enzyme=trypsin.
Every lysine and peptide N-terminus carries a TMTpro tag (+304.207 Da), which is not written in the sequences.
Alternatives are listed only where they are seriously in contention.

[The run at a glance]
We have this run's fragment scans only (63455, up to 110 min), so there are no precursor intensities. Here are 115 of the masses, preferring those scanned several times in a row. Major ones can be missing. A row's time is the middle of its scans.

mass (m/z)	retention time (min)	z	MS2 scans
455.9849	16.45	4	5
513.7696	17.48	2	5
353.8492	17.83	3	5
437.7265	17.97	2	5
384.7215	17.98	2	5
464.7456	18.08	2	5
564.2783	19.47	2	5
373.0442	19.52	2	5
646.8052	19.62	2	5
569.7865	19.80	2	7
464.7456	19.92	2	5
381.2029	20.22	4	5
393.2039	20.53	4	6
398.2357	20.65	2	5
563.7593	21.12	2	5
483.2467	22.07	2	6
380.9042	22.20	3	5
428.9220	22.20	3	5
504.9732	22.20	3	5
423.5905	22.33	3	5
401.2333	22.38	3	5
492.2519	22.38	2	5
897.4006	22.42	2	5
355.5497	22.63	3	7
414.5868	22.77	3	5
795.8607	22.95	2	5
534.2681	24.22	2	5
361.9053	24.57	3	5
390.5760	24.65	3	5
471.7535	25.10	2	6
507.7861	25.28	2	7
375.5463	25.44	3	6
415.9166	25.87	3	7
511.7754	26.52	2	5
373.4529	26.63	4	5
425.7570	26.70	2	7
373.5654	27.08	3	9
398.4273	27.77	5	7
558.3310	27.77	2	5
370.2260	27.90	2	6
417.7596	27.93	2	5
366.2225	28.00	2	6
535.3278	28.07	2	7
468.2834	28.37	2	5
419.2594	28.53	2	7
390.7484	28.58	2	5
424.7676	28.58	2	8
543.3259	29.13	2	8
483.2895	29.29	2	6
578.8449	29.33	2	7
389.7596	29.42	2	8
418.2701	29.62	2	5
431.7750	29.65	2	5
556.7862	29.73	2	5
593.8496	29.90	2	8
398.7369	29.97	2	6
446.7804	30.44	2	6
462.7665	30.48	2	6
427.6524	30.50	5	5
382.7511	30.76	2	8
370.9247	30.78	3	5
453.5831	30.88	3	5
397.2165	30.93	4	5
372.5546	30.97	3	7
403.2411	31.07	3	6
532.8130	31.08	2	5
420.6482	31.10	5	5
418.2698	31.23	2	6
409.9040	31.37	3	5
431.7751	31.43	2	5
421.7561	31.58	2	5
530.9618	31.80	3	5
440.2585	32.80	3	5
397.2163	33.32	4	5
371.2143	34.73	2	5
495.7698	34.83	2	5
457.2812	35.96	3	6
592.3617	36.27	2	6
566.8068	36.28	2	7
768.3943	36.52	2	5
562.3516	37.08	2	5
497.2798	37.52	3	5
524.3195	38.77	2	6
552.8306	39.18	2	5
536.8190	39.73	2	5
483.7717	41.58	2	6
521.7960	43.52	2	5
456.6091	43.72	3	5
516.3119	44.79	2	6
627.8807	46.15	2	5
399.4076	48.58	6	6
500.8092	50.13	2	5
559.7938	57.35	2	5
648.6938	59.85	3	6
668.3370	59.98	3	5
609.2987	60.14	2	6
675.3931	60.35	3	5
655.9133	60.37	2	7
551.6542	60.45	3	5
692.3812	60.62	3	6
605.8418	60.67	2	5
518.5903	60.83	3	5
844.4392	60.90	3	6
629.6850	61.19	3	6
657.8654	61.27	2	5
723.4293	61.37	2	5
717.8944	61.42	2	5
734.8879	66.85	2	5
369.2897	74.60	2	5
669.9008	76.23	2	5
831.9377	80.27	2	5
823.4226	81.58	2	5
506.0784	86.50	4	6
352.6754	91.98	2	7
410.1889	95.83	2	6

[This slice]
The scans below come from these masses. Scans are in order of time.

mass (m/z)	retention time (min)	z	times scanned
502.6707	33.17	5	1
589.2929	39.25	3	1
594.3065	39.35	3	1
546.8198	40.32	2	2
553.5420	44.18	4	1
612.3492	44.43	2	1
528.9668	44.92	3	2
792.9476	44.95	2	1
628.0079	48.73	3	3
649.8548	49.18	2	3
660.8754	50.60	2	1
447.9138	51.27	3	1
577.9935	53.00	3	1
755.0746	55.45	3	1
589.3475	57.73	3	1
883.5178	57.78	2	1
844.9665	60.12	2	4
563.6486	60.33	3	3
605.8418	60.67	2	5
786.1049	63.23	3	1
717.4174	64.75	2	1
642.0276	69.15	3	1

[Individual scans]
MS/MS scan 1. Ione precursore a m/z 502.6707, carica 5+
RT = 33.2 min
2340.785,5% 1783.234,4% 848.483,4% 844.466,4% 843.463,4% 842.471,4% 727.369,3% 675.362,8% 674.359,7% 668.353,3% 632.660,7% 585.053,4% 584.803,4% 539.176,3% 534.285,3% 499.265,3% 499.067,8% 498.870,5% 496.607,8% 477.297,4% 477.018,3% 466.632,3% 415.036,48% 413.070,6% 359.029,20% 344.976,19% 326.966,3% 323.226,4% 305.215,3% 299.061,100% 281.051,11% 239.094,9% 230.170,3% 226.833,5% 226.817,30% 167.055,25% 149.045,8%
Peak assignments: none made
Possible peptides: no confident match

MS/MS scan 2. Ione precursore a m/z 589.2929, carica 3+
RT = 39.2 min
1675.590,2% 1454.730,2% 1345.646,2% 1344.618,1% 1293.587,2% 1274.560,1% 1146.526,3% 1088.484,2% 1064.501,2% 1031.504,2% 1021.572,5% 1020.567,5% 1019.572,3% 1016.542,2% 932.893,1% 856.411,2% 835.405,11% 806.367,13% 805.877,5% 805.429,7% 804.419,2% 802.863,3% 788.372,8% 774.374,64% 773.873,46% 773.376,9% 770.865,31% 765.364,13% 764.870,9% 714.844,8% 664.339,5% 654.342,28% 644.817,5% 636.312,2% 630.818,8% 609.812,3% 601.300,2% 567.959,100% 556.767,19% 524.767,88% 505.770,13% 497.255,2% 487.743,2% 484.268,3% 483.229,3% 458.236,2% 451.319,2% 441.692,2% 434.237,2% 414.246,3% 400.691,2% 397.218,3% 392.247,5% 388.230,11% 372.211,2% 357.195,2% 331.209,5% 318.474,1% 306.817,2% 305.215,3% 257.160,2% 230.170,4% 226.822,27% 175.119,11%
Peak assignments:
* 567.959 = prec-CH4SO³⁺
* 524.767 = y10-CH4SO²⁺
* 654.342 = b3
* 556.767 = y10²⁺
* 175.119 = y1
* 835.405 = y8-CH4SO
* 331.209 = y3
* 392.247 = b1
* 664.339 = y6-CH4SO
* 644.817 = b9²⁺
* 305.215 = cleaved tag
* 414.246 = y4-CH4SO
* 257.160 = y2-NH3
* 601.300 = b8²⁺
* 434.237 = b5²⁺
* 441.692 = y8-NH3²⁺
Possible peptides:
#1 SFDGRGNYSM[Oxidation]GVR, probability 90%

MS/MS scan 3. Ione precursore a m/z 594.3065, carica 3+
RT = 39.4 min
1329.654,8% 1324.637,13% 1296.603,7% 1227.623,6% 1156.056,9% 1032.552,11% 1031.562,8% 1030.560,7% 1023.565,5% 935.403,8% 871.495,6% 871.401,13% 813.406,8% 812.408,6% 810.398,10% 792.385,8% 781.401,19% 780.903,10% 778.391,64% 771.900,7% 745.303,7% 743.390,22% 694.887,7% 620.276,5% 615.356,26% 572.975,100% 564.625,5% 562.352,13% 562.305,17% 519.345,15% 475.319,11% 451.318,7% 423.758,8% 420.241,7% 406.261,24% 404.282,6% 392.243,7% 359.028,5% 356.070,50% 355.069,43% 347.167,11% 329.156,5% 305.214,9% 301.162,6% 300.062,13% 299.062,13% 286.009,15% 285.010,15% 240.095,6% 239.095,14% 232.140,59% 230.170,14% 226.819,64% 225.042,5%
Peak assignments:
* 572.975 = prec-CH4SO³⁺
* 232.140 = y2
* 562.352 = b3
* 871.401 = y8-CH4SO
* 347.167 = y3
* 475.319 = b2
* 305.214 = cleaved tag
* 935.403 = y8
* 423.758 = b5²⁺
* 404.282 = b1
* 620.276 = y5
* 329.156 = y3-H2O
Possible peptides:
#1 VASQRPAM[Oxidation]WSN[Deamidated]GR, probability 70%

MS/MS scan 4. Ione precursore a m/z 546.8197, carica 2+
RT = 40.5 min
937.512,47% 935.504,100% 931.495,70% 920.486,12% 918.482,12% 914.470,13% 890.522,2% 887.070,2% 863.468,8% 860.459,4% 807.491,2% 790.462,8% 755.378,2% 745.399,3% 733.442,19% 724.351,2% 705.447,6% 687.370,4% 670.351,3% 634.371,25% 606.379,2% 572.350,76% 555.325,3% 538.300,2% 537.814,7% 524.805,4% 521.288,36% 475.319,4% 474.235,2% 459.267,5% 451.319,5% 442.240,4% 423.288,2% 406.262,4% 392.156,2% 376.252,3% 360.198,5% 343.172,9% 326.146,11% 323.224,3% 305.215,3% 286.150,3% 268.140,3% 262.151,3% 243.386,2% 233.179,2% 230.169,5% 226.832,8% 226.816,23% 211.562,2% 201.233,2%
Peak assignments:
* 572.350 = y5
* 521.288 = b2
* 634.371 = b3
* 733.442 = b4
* 343.172 = y3-NH3
* 790.462 = b5
* 537.814 = prec-H2O²⁺
* 705.447 = a4
* 360.198 = y3
* 459.267 = y4
* 442.240 = y4-NH3
* 687.370 = y6
* 406.262 = b1
* 670.351 = y6-NH3
* 305.215 = cleaved tag
* 286.150 = y2-NH3
* 555.325 = y5-NH3
* 538.300 = prec-NH3²⁺
* 606.379 = a3
Possible peptides:
#1 TDLVGQR, probability 99%

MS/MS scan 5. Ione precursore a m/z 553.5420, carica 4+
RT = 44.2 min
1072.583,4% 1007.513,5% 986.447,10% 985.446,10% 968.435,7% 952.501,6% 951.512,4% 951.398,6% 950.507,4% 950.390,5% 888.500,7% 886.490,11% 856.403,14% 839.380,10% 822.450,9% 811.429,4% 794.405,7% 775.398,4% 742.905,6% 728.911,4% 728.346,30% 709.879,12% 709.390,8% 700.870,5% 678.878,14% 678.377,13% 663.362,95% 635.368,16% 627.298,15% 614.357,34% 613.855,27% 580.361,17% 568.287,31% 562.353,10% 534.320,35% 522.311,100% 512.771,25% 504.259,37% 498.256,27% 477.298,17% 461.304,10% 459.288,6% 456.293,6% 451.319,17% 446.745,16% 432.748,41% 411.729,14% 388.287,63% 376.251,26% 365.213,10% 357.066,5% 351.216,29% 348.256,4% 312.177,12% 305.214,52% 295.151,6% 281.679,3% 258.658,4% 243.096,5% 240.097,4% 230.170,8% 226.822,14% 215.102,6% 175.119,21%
Peak assignments:
* 663.362 = b4
* 305.214 = cleaved tag
* 534.320 = b3
* 614.357 = b6²⁺ M+1
* 728.346 = y5
* 498.256 = y3
* 613.855 = b6²⁺
* 376.251 = b1
* 175.119 = y1
* 477.298 = b2
* 635.368 = a4
* 627.298 = y4
* 678.878 = b7²⁺ M+1
* 856.403 = y6
* 678.377 = b7²⁺
* 312.177 = y2
* 986.447 = y7 M+1
* 839.380 = y6-NH3
* 985.446 = y7
* 794.405 = b5
* 295.151 = y2-NH3
* 459.288 = b2-H2O
* 700.870 = y8-NH3²⁺
* 348.256 = a1
Possible peptides:
#1 ATGEMKEQTEWHR, probability 99%

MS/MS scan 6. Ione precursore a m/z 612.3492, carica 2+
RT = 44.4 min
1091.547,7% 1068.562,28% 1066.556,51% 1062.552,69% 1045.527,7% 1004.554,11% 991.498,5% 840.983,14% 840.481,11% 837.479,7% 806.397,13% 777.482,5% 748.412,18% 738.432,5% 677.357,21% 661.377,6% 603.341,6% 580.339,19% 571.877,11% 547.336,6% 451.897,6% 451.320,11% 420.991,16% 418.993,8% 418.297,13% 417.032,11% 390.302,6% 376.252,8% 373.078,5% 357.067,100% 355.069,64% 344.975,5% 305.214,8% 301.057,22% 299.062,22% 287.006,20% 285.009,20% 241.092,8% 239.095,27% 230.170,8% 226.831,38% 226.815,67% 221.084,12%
Peak assignments:
* 677.357 = y7
* 748.412 = b5
* 418.297 = b1
* 806.397 = y8
* 305.214 = cleaved tag
* 603.341 = prec-H2O²⁺
* 661.377 = b4
* 547.336 = b2
* 390.302 = a1
Possible peptides:
#1 IEGGSLSTR, probability 70%

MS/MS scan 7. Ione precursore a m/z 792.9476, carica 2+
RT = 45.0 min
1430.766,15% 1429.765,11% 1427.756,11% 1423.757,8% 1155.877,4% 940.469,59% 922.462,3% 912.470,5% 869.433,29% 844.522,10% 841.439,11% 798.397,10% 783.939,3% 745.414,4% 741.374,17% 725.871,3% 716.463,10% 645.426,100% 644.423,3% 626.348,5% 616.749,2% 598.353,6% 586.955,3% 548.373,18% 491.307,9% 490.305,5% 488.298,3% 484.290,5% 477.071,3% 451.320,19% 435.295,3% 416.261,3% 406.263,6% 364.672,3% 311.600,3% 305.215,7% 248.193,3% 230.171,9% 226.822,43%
Peak assignments:
* 645.426 = y3
* 940.469 = b7
* 869.433 = b6
* 451.320 = y1
* 548.373 = y2
* 741.374 = b4
* 841.439 = a6
* 716.463 = y4
* 844.522 = y6
* 798.397 = b5
* 305.215 = cleaved tag
* 406.263 = b1
* 598.353 = a3
* 912.470 = a7
* 626.348 = b3
* 783.939 = prec-H2O²⁺
* 922.462 = b7-H2O
Possible peptides:
#1 TGYDGAAPPK, probability 99%

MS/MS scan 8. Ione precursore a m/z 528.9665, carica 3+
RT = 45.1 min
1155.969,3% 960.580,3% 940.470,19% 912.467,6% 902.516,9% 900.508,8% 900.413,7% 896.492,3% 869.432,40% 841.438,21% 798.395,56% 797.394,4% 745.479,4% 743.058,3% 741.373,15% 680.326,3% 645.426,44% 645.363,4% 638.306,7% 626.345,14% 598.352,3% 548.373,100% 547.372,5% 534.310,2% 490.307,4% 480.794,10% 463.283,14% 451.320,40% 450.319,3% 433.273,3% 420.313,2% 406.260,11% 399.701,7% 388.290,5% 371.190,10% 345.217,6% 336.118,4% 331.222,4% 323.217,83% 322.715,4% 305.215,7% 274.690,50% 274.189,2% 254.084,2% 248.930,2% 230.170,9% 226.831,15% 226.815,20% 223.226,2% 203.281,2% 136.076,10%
The same neutral mass as scan 7, in a different charge state and at about the same time. The peaks in common include that scan's b3, b4, b5, b6, b7, y1, y2 and y3.
Peak assignments:
* 548.373 = y2
* 323.217 = y3²⁺
* 798.395 = b5
* 274.690 = y2²⁺
* 645.426 = y3
* 451.320 = y1
* 869.432 = b6
* 841.438 = a6
* 940.470 = b7
* 741.373 = b4
* 463.283 = b2
* 626.345 = b3
* 406.260 = b1
* 136.076 = Y immonium
* 305.215 = cleaved tag
* 336.118 = int. GYD
* 598.352 = a3
Possible peptides:
#1 TGYDGAAPPK, probability 99%

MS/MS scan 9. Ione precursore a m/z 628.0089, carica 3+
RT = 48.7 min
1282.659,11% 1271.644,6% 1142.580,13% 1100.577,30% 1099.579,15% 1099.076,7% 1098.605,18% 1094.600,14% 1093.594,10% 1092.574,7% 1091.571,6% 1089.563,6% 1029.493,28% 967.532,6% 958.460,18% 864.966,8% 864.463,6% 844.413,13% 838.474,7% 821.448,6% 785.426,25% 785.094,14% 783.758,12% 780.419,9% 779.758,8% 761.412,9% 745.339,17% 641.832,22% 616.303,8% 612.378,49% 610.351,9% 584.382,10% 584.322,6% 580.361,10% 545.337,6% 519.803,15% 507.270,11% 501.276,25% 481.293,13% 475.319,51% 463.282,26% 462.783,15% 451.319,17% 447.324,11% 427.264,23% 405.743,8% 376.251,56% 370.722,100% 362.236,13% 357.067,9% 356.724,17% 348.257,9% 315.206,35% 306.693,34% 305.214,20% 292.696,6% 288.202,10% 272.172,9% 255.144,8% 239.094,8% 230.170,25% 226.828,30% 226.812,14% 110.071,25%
Peak assignments:
* 370.722 = b4²⁺
* 475.319 = b2
* 612.378 = b3
* 306.693 = b3²⁺
* 1029.493 = y9
* 501.276 = y4
* 110.071 = H immonium
* 427.264 = b5²⁺
* 305.214 = cleaved tag
* 958.460 = y8
* 519.803 = b7²⁺
* 462.783 = b6²⁺
* 1142.580 = y10
* 844.413 = y7
* 362.236 = b1
* 447.324 = a2
* 584.382 = a3
* 272.172 = y2
* 255.144 = y2-NH3
* 616.303 = y5
Possible peptides:
#1 GIHQLANVEN[Deamidated]QTPR, probability 95%

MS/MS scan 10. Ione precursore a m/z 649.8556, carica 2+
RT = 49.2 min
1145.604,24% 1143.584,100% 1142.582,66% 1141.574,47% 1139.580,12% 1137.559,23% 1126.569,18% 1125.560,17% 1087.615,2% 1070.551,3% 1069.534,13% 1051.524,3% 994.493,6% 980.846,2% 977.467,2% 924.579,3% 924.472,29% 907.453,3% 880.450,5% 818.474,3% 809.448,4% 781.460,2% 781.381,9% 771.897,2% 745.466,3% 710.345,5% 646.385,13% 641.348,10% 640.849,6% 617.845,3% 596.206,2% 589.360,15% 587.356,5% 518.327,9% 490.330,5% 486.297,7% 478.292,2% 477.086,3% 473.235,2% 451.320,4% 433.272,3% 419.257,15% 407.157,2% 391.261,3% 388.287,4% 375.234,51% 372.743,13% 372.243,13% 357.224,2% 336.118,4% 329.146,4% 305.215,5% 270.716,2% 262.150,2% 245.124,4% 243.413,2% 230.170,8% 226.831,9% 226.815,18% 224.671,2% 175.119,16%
Peak assignments:
* 375.234 = y3
* 924.472 = b6
* 175.119 = y1
* 589.360 = b3
* 419.257 = b1
* 646.385 = b4
* 781.381 = y7
* 518.327 = b2
* 640.849 = prec-H2O²⁺
* 880.450 = y8
* 710.345 = y6
* 305.215 = cleaved tag
* 490.330 = a2
* 245.124 = y2-NH3
* 809.448 = b5
* 336.118 = int. GYD
* 391.261 = a1
* 907.453 = b6-NH3
* 357.224 = y3-H2O
* 473.235 = y4-NH3
* 407.157 = int. AGYD
* 262.150 = y2
Possible peptides:
#1 NVAGYDLSR, probability 99%

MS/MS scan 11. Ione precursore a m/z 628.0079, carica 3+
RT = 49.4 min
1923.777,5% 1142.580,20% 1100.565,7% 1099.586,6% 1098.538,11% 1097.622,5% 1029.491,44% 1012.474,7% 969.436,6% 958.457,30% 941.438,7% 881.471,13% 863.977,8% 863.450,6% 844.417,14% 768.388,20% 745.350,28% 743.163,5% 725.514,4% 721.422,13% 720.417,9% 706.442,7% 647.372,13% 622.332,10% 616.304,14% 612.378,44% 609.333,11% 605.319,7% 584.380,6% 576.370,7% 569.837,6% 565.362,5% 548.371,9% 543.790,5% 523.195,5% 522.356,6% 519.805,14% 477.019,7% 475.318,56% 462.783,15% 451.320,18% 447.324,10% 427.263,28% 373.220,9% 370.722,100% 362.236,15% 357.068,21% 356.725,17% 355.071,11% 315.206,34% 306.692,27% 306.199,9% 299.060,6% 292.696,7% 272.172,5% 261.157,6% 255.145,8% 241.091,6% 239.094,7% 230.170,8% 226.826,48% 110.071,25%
Same precursor as scan 9. A modification may sit on another residue here, which would move the fragments between the two sites. Recurring here: scan 9's b6²⁺, b7²⁺, y2, y5, y7, y8, y9 and y10.
Peak assignments:
* 370.722 = b4²⁺
* 475.318 = b2
* 612.378 = b3
* 1029.491 = y9
* 958.457 = y8
* 427.263 = b5²⁺
* 745.350 = y6
* 306.692 = b3²⁺
* 110.071 = H immonium
* 1142.580 = y10
* 462.783 = b6²⁺
* 362.236 = b1
* 519.805 = b7²⁺
* 616.304 = y5
* 844.417 = y7
* 447.324 = a2
* 622.332 = prec-NH3³⁺
* 373.220 = y3
* 255.145 = y2-NH3
* 1012.474 = y9-NH3
* 941.438 = y8-NH3
* 584.380 = a3
* 272.172 = y2
Possible peptides:
#1 GIHQLANVENQ[Deamidated]TPR, probability 60%
#2 GIHQLANVEN[Deamidated]QTPR, probability 40%

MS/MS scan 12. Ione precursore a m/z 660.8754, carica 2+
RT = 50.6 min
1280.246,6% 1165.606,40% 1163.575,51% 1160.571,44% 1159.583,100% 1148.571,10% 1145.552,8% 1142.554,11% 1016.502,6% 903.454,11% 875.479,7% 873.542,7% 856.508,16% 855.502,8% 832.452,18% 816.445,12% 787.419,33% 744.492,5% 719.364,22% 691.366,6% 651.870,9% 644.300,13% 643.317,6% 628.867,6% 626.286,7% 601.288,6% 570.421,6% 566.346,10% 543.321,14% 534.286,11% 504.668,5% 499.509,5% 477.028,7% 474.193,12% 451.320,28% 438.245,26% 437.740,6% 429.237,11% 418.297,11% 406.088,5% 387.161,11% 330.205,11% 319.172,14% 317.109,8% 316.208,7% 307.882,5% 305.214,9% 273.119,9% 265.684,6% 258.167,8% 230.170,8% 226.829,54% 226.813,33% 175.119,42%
Peak assignments:
* 175.119 = y1
* 856.508 = b5-NH3
* 319.172 = y3
* 903.454 = y8
* 418.297 = b1
* 305.214 = cleaved tag
* 651.870 = prec-H2O²⁺
* 873.542 = b5
* 744.492 = b4
Possible peptides:
#1 LVQVEEGSR, probability 90%

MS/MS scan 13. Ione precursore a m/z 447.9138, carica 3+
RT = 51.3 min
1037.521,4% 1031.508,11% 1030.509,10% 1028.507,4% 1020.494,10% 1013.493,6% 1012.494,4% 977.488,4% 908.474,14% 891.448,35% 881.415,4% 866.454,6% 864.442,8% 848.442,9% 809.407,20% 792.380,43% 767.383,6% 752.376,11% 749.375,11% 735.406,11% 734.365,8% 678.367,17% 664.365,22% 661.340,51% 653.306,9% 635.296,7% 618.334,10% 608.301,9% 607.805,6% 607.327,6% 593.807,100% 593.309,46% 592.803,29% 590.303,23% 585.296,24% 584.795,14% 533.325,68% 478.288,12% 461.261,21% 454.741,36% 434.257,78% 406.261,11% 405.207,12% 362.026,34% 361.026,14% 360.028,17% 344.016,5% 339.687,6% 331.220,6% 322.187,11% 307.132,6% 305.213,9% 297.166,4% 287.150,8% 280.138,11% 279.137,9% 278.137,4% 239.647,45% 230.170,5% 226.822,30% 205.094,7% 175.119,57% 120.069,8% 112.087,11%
Peak assignments:
* 434.257 = b1
* 533.325 = b2
* 175.119 = y1
* 661.340 = y5-NH3
* 239.647 = y3²⁺
* 792.380 = y6-NH3
* 454.741 = y7²⁺
* 891.448 = y7-NH3
* 590.303 = y4-NH3
* 664.365 = b3
* 461.261 = y3-NH3
* 809.407 = y6
* 678.367 = y5
* 908.474 = y7
* 405.207 = y6²⁺
* 478.288 = y3
* 112.087 = R-NH3 immonium
* 406.261 = a1
* 735.406 = b4
* 305.213 = cleaved tag
* 864.442 = b5
* 339.687 = y5²⁺
* 607.327 = y4
* 331.220 = y2
Possible peptides:
#1 EVMAEFRR, probability 99%

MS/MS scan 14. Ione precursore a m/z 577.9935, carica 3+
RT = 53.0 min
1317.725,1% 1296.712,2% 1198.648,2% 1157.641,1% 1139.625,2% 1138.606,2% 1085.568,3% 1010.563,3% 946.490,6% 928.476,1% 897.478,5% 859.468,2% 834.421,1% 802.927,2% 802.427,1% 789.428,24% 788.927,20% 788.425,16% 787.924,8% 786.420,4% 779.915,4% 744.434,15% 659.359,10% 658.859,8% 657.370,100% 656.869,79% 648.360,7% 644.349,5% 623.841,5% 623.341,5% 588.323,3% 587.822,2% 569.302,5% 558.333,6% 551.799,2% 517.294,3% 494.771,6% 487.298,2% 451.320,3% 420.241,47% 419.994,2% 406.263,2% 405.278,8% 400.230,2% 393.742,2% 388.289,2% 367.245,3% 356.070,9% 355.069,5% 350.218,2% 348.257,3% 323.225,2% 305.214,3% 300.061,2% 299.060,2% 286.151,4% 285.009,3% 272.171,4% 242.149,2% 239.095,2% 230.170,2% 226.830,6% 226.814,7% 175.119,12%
Peak assignments:
* 657.370 = y12²⁺ M+1
* 656.869 = y12²⁺
* 420.241 = b1
* 744.434 = y7
* 175.119 = y1
* 659.359 = b10²⁺ M+1
* 658.859 = b10²⁺
* 648.360 = y12-NH3²⁺
* 946.490 = y9
* 494.771 = b6²⁺
* 558.333 = y5
* 623.841 = b9²⁺ M+1
* 569.302 = int. PLRSD
* 623.341 = b9²⁺
* 286.151 = y2-NH3
* 305.214 = cleaved tag
* 1085.568 = y10-NH3
* 367.245 = int. PLR
* 517.294 = b2
* 587.822 = b8²⁺
* 487.298 = y4
* 551.799 = y10²⁺
* 859.468 = y8
* 393.742 = b4²⁺
* 1198.648 = y11-NH3
* 242.149 = int. LQ
* 928.476 = y9-H2O
Possible peptides:
#1 DPLRSDSVAALQR, probability 99%

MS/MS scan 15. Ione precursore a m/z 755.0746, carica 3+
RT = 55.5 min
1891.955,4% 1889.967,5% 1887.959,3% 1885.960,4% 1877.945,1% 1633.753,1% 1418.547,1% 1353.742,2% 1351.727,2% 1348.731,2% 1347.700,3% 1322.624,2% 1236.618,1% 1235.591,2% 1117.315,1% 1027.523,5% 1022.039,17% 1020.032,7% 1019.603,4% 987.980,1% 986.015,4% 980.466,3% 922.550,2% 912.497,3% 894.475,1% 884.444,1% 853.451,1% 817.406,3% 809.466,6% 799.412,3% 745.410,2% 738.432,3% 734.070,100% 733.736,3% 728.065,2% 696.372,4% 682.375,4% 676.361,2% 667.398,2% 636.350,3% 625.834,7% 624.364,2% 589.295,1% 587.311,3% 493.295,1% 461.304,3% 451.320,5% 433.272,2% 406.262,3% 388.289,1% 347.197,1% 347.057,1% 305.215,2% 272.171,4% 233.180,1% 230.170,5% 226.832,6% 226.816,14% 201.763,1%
Peak assignments:
* 625.834 = b8²⁺
* 451.320 = y1
* 912.497 = y5
* 1351.727 = b9
* 305.215 = cleaved tag
* 676.361 = b3
* 894.475 = b5
Possible peptides:
#1 HYAAFERATFEQGK, probability 60%

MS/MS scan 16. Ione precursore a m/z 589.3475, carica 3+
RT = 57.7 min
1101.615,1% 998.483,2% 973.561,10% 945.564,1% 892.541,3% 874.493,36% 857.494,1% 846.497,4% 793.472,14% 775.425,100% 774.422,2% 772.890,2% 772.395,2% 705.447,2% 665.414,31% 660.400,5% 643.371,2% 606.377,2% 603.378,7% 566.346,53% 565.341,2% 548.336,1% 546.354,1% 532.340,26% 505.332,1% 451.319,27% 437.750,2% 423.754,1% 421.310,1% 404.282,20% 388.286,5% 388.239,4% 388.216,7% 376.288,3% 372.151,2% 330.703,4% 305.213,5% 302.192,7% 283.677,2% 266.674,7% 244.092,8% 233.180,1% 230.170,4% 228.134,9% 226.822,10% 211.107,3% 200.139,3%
Peak assignments:
* 775.425 = b5
* 566.346 = y2
* 874.493 = b6
* 665.414 = y3
* 451.319 = y1
* 532.340 = b2
* 404.282 = b1
* 793.472 = y4
* 973.561 = b7
* 228.134 = int. VQ
* 244.092 = int. AGD
* 603.378 = b3
* 660.400 = b4
* 305.213 = cleaved tag
* 846.497 = a6
* 388.239 = y4-H2O²⁺
* 200.139 = int. VQ-CO
* 376.288 = a1
* 892.541 = y5
* 283.677 = y2²⁺
* 643.371 = b4-NH3
* 372.151 = int. QAGD
* 945.564 = a7
* 548.336 = y2-H2O
* 1101.615 = b8
Possible peptides:
#1 VQAGDVVQVDK, probability 99%

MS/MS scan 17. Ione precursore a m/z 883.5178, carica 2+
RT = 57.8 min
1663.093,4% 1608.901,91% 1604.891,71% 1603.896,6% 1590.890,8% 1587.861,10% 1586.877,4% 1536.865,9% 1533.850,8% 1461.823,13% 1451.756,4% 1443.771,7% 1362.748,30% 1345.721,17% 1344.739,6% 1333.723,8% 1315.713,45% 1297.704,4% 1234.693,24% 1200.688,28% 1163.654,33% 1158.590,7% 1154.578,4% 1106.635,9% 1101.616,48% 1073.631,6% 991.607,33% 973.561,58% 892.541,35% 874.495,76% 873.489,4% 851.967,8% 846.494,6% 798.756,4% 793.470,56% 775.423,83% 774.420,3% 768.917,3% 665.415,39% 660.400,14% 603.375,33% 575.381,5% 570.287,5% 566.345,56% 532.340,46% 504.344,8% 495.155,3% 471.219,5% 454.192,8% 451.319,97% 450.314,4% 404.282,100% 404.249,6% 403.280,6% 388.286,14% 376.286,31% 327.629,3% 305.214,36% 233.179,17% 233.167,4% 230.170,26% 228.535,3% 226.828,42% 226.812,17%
The same neutral mass as scan 16, at another charge and at about the same time. Recurring here: that scan's b6, b7, b8, y1, y2, y3, y4 and y5.
Peak assignments:
* 404.282 = b1
* 451.319 = y1
* 775.423 = b5
* 874.495 = b6
* 973.561 = b7
* 566.345 = y2
* 793.470 = y4
* 1101.616 = b8
* 532.340 = b2
* 1315.713 = b10
* 665.415 = y3
* 305.214 = cleaved tag
* 892.541 = y5
* 991.607 = y6
* 1163.654 = y8
* 603.375 = b3
* 376.286 = a1
* 1362.748 = y10
* 1200.688 = b9
* 1234.693 = y9
* 1345.721 = y10-NH3
* 660.400 = b4
* 1106.635 = y7
* 504.344 = a2
* 846.494 = a6
* 1073.631 = a8
* 1344.739 = y10-H2O
* 575.381 = a3
* 1297.704 = b10-H2O
Possible peptides:
#1 VQAGDVVQVDK, probability 99%

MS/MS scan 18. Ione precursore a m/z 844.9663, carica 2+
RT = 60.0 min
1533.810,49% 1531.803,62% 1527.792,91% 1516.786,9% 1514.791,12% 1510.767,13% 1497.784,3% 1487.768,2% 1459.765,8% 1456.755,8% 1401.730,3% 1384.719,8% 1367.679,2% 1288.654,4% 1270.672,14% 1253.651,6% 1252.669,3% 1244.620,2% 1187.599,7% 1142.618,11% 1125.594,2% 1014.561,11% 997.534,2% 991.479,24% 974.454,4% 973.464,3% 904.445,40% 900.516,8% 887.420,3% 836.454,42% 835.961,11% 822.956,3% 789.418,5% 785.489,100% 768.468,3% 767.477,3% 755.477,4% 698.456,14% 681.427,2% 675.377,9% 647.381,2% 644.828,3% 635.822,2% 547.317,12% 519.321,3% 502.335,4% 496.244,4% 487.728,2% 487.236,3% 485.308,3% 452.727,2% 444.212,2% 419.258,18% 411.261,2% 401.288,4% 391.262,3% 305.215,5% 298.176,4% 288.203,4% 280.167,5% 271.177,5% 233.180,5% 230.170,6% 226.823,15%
Peak assignments:
* 785.489 = y7
* 836.454 = prec-NH3²⁺
* 904.445 = b5
* 991.479 = b6
* 419.258 = b1
* 698.456 = y6
* 1270.672 = y11
* 547.317 = b2
* 835.961 = prec-H2O²⁺
* 1014.561 = y9
* 1142.618 = y10
* 675.377 = b3
* 900.516 = y8
* 1187.599 = b8
* 1253.651 = y11-NH3
* 305.215 = cleaved tag
* 271.177 = y2-NH3
* 789.418 = b4
* 280.167 = int. PVT-H2O
* 502.335 = y4
* 1288.654 = b9
* 401.288 = y3
* 298.176 = int. PVT
* 974.454 = b6-NH3
* 288.203 = y2
* 1401.730 = b10
* 973.464 = b6-H2O
* 519.321 = a2
* 767.477 = y7-H2O
* 887.420 = b5-NH3
* 1497.784 = b11-NH3
* 485.308 = y4-NH3
* 391.262 = a1
* 1252.669 = y11-H2O
* 768.468 = y7-NH3
* 411.261 = int. PVTL
* 997.534 = y9-NH3
* 647.381 = a3
* 681.427 = y6-NH3
* 1125.594 = y10-NH3
Possible peptides:
#1 NQQNDSPVTLLR, probability 99%

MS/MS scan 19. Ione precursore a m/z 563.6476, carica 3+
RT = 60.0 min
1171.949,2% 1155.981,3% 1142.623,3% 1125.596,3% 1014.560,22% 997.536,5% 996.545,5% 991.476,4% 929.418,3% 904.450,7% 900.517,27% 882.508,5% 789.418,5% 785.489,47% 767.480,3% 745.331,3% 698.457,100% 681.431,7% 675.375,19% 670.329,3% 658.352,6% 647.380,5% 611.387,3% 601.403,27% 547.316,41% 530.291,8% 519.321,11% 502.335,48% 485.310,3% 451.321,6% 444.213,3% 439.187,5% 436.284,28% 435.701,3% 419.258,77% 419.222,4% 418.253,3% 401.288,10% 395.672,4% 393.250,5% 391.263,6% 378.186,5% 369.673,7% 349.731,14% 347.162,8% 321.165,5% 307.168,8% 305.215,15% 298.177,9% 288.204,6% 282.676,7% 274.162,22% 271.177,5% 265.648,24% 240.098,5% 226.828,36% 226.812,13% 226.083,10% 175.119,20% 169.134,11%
Same neutral mass as scan 18, in a different charge state and at about the same time. Recurring here: scan 18's y2, y3, y4, y6, y7, y8, y9 and y10.
Peak assignments:
* 698.457 = y6
* 419.258 = b1
* 502.335 = y4
* 785.489 = y7
* 547.316 = b2
* 900.517 = y8
* 601.403 = y5
* 1014.560 = y9
* 175.119 = y1
* 675.375 = b3
* 305.215 = cleaved tag
* 349.731 = y6²⁺
* 519.321 = a2
* 401.288 = y3
* 298.177 = int. PVT
* 530.291 = b2-NH3
* 904.450 = b5
* 681.431 = y6-NH3
* 288.204 = y2
* 658.352 = b3-NH3
* 391.263 = a1
* 271.177 = y2-NH3
* 996.545 = y9-H2O
* 997.536 = y9-NH3
* 789.418 = b4
* 393.250 = y7²⁺
* 882.508 = y8-H2O
* 647.380 = a3
* 991.476 = b6
* 767.480 = y7-H2O
* 485.310 = y4-NH3
* 1125.596 = y10-NH3
* 1142.623 = y10
Possible peptides:
#1 NQQNDSPVTLLR, probability 99%

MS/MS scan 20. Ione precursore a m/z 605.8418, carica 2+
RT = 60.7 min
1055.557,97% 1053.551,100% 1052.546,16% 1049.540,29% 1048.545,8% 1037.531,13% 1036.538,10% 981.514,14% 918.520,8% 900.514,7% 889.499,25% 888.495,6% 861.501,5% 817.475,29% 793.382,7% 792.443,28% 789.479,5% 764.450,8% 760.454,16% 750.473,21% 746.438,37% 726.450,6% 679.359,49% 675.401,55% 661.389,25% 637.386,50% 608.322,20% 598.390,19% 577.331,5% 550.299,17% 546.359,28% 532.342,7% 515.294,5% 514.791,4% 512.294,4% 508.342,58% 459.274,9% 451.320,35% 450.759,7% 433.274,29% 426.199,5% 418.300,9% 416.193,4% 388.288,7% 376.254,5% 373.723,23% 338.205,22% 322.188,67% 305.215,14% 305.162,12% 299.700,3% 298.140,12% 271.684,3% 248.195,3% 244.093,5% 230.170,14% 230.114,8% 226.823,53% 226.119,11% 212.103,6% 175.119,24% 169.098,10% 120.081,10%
Peak assignments:
* 322.188 = y2
* 661.389 = b3
* 889.499 = b5
* 175.119 = y1
* 550.299 = y4
* 760.454 = b4
* 305.215 = cleaved tag
* 305.162 = y2-NH3
* 120.081 = F immonium
* 418.300 = b1
* 532.342 = b2
* 793.382 = y6
* 861.501 = a5
Possible peptides:
#1 LNEVEFR, probability 98%
Likely interfering peptide: SESAIPAEQFK/3 at m/z 605.68, with y1 451.320, y2 598.390, b3 608.322, b4 679.359, y3 726.450, b5 792.443

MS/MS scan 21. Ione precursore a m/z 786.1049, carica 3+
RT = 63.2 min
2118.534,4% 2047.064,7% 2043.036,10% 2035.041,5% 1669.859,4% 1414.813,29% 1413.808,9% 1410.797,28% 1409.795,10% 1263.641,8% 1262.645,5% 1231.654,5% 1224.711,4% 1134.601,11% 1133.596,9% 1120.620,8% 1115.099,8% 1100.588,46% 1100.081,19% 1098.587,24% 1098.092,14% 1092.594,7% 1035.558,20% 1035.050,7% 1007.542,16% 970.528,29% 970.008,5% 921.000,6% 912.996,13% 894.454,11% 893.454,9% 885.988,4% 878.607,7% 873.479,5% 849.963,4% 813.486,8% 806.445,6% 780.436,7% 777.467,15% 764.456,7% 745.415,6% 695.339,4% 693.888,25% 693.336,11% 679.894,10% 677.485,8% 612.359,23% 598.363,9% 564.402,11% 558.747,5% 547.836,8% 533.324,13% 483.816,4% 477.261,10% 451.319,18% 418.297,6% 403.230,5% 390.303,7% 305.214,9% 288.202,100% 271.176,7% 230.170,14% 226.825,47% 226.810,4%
Peak assignments:
* 288.202 = y2
* 970.528 = y9
* 693.888 = b6²⁺
* 612.359 = b5²⁺
* 533.324 = b2
* 1134.601 = y10 M+1
* 477.261 = y9-NH3²⁺
* 1133.596 = y10
* 305.214 = cleaved tag
* 547.836 = b4²⁺
* 1263.641 = y11 M+1
* 780.436 = prec-NH3³⁺
* 390.303 = a1
* 1035.050 = b13²⁺
* 271.176 = y2-NH3
* 806.445 = b8²⁺
* 921.000 = b11²⁺
* 418.297 = b1
* 745.415 = y7
* 1262.645 = y11
* 873.479 = y8
* 403.230 = y3
* 970.008 = y14²⁺
* 849.963 = b9²⁺
Possible peptides:
#1 IDKEEYPQSAAIDLR, probability 99%

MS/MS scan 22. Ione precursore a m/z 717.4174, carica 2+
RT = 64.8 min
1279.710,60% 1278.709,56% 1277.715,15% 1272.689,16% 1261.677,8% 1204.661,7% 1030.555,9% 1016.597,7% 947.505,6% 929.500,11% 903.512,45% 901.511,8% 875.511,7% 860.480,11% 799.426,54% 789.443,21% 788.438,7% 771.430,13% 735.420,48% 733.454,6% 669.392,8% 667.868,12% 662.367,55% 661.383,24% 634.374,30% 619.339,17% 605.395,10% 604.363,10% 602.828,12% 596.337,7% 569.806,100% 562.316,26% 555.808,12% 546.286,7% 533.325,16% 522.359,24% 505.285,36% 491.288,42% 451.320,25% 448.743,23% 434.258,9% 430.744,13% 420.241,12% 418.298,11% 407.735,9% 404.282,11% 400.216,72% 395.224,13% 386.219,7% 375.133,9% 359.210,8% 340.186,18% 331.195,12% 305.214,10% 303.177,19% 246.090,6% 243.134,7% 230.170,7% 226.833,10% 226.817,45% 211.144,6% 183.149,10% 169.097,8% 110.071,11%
Peak assignments:
* 303.177 = y2
* 533.325 = b2
* 404.282 = b1
* 305.214 = cleaved tag
* 604.363 = b3
* 1030.555 = y9
* 901.511 = y8
Possible peptides:
#1 VEAITAIEQR, probability 90%
Likely interfering peptide: LTDTPAIVSTDADEM[Oxidation]STQM[Oxidation]AK/4 at m/z 717.11, with y1 451.320, y2 522.359, b3 634.374, y3 669.392, b4 735.420, b6 903.512, b7 1016.597

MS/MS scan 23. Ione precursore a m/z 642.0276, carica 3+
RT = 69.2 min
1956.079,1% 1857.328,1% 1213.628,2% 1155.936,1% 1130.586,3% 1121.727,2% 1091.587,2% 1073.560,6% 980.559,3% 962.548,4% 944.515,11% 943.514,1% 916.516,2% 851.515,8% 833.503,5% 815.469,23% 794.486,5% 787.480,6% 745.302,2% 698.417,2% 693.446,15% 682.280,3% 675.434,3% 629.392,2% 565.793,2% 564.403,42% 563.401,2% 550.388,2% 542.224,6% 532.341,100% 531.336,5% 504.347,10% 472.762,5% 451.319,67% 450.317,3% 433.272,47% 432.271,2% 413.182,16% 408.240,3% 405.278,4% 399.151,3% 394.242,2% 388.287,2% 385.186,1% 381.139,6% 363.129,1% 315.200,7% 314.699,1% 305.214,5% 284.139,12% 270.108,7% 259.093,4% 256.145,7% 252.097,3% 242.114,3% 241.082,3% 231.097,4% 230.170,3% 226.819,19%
Peak assignments:
* 532.341 = b2
* 451.319 = y1
* 433.272 = b1
* 564.403 = y2
* 815.469 = b4
* 413.182 = int. PWE
* 693.446 = y3
* 284.139 = int. PW
* 944.515 = b5
* 504.347 = a2
* 851.515 = y5
* 256.145 = int. PW-CO
* 787.480 = a4
* 1073.560 = b6
* 542.224 = int. PWEE
* 794.486 = y4
* 305.214 = cleaved tag
* 833.503 = y5-H2O
* 231.097 = int. TE
* 962.548 = y6-H2O
* 259.093 = int. EE
* 405.278 = a1
* 980.559 = y6
* 241.082 = int. EE-H2O
* 675.434 = y3-H2O
* 1130.586 = b7
* 1091.587 = y7-H2O
* 629.392 = b3
* 916.516 = a5
Possible peptides:
#1 QVPWEEGTEIK, probability 99%

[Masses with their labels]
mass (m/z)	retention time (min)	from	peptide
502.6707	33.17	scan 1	no label
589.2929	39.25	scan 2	SFDGRGNYSM[Oxidation]GVR
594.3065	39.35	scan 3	VASQRPAM[Oxidation]WSN[Deamidated]GR (uncertain)
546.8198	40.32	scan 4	TDLVGQR
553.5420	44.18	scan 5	ATGEMKEQTEWHR
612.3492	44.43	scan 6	IEGGSLSTR (uncertain)
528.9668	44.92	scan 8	TGYDGAAPPK
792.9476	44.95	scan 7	TGYDGAAPPK
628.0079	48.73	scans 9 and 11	GIHQLANVEN[Deamidated]QTPR
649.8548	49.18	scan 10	NVAGYDLSR
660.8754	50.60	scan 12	LVQVEEGSR
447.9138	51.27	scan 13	EVMAEFRR
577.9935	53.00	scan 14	DPLRSDSVAALQR
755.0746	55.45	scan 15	HYAAFERATFEQGK (uncertain)
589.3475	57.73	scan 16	VQAGDVVQVDK
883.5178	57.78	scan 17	VQAGDVVQVDK
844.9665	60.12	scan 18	NQQNDSPVTLLR
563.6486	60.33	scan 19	NQQNDSPVTLLR
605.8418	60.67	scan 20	LNEVEFR
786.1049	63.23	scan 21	IDKEEYPQSAAIDLR
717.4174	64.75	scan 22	VEAITAIEQR
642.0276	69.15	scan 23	QVPWEEGTEIK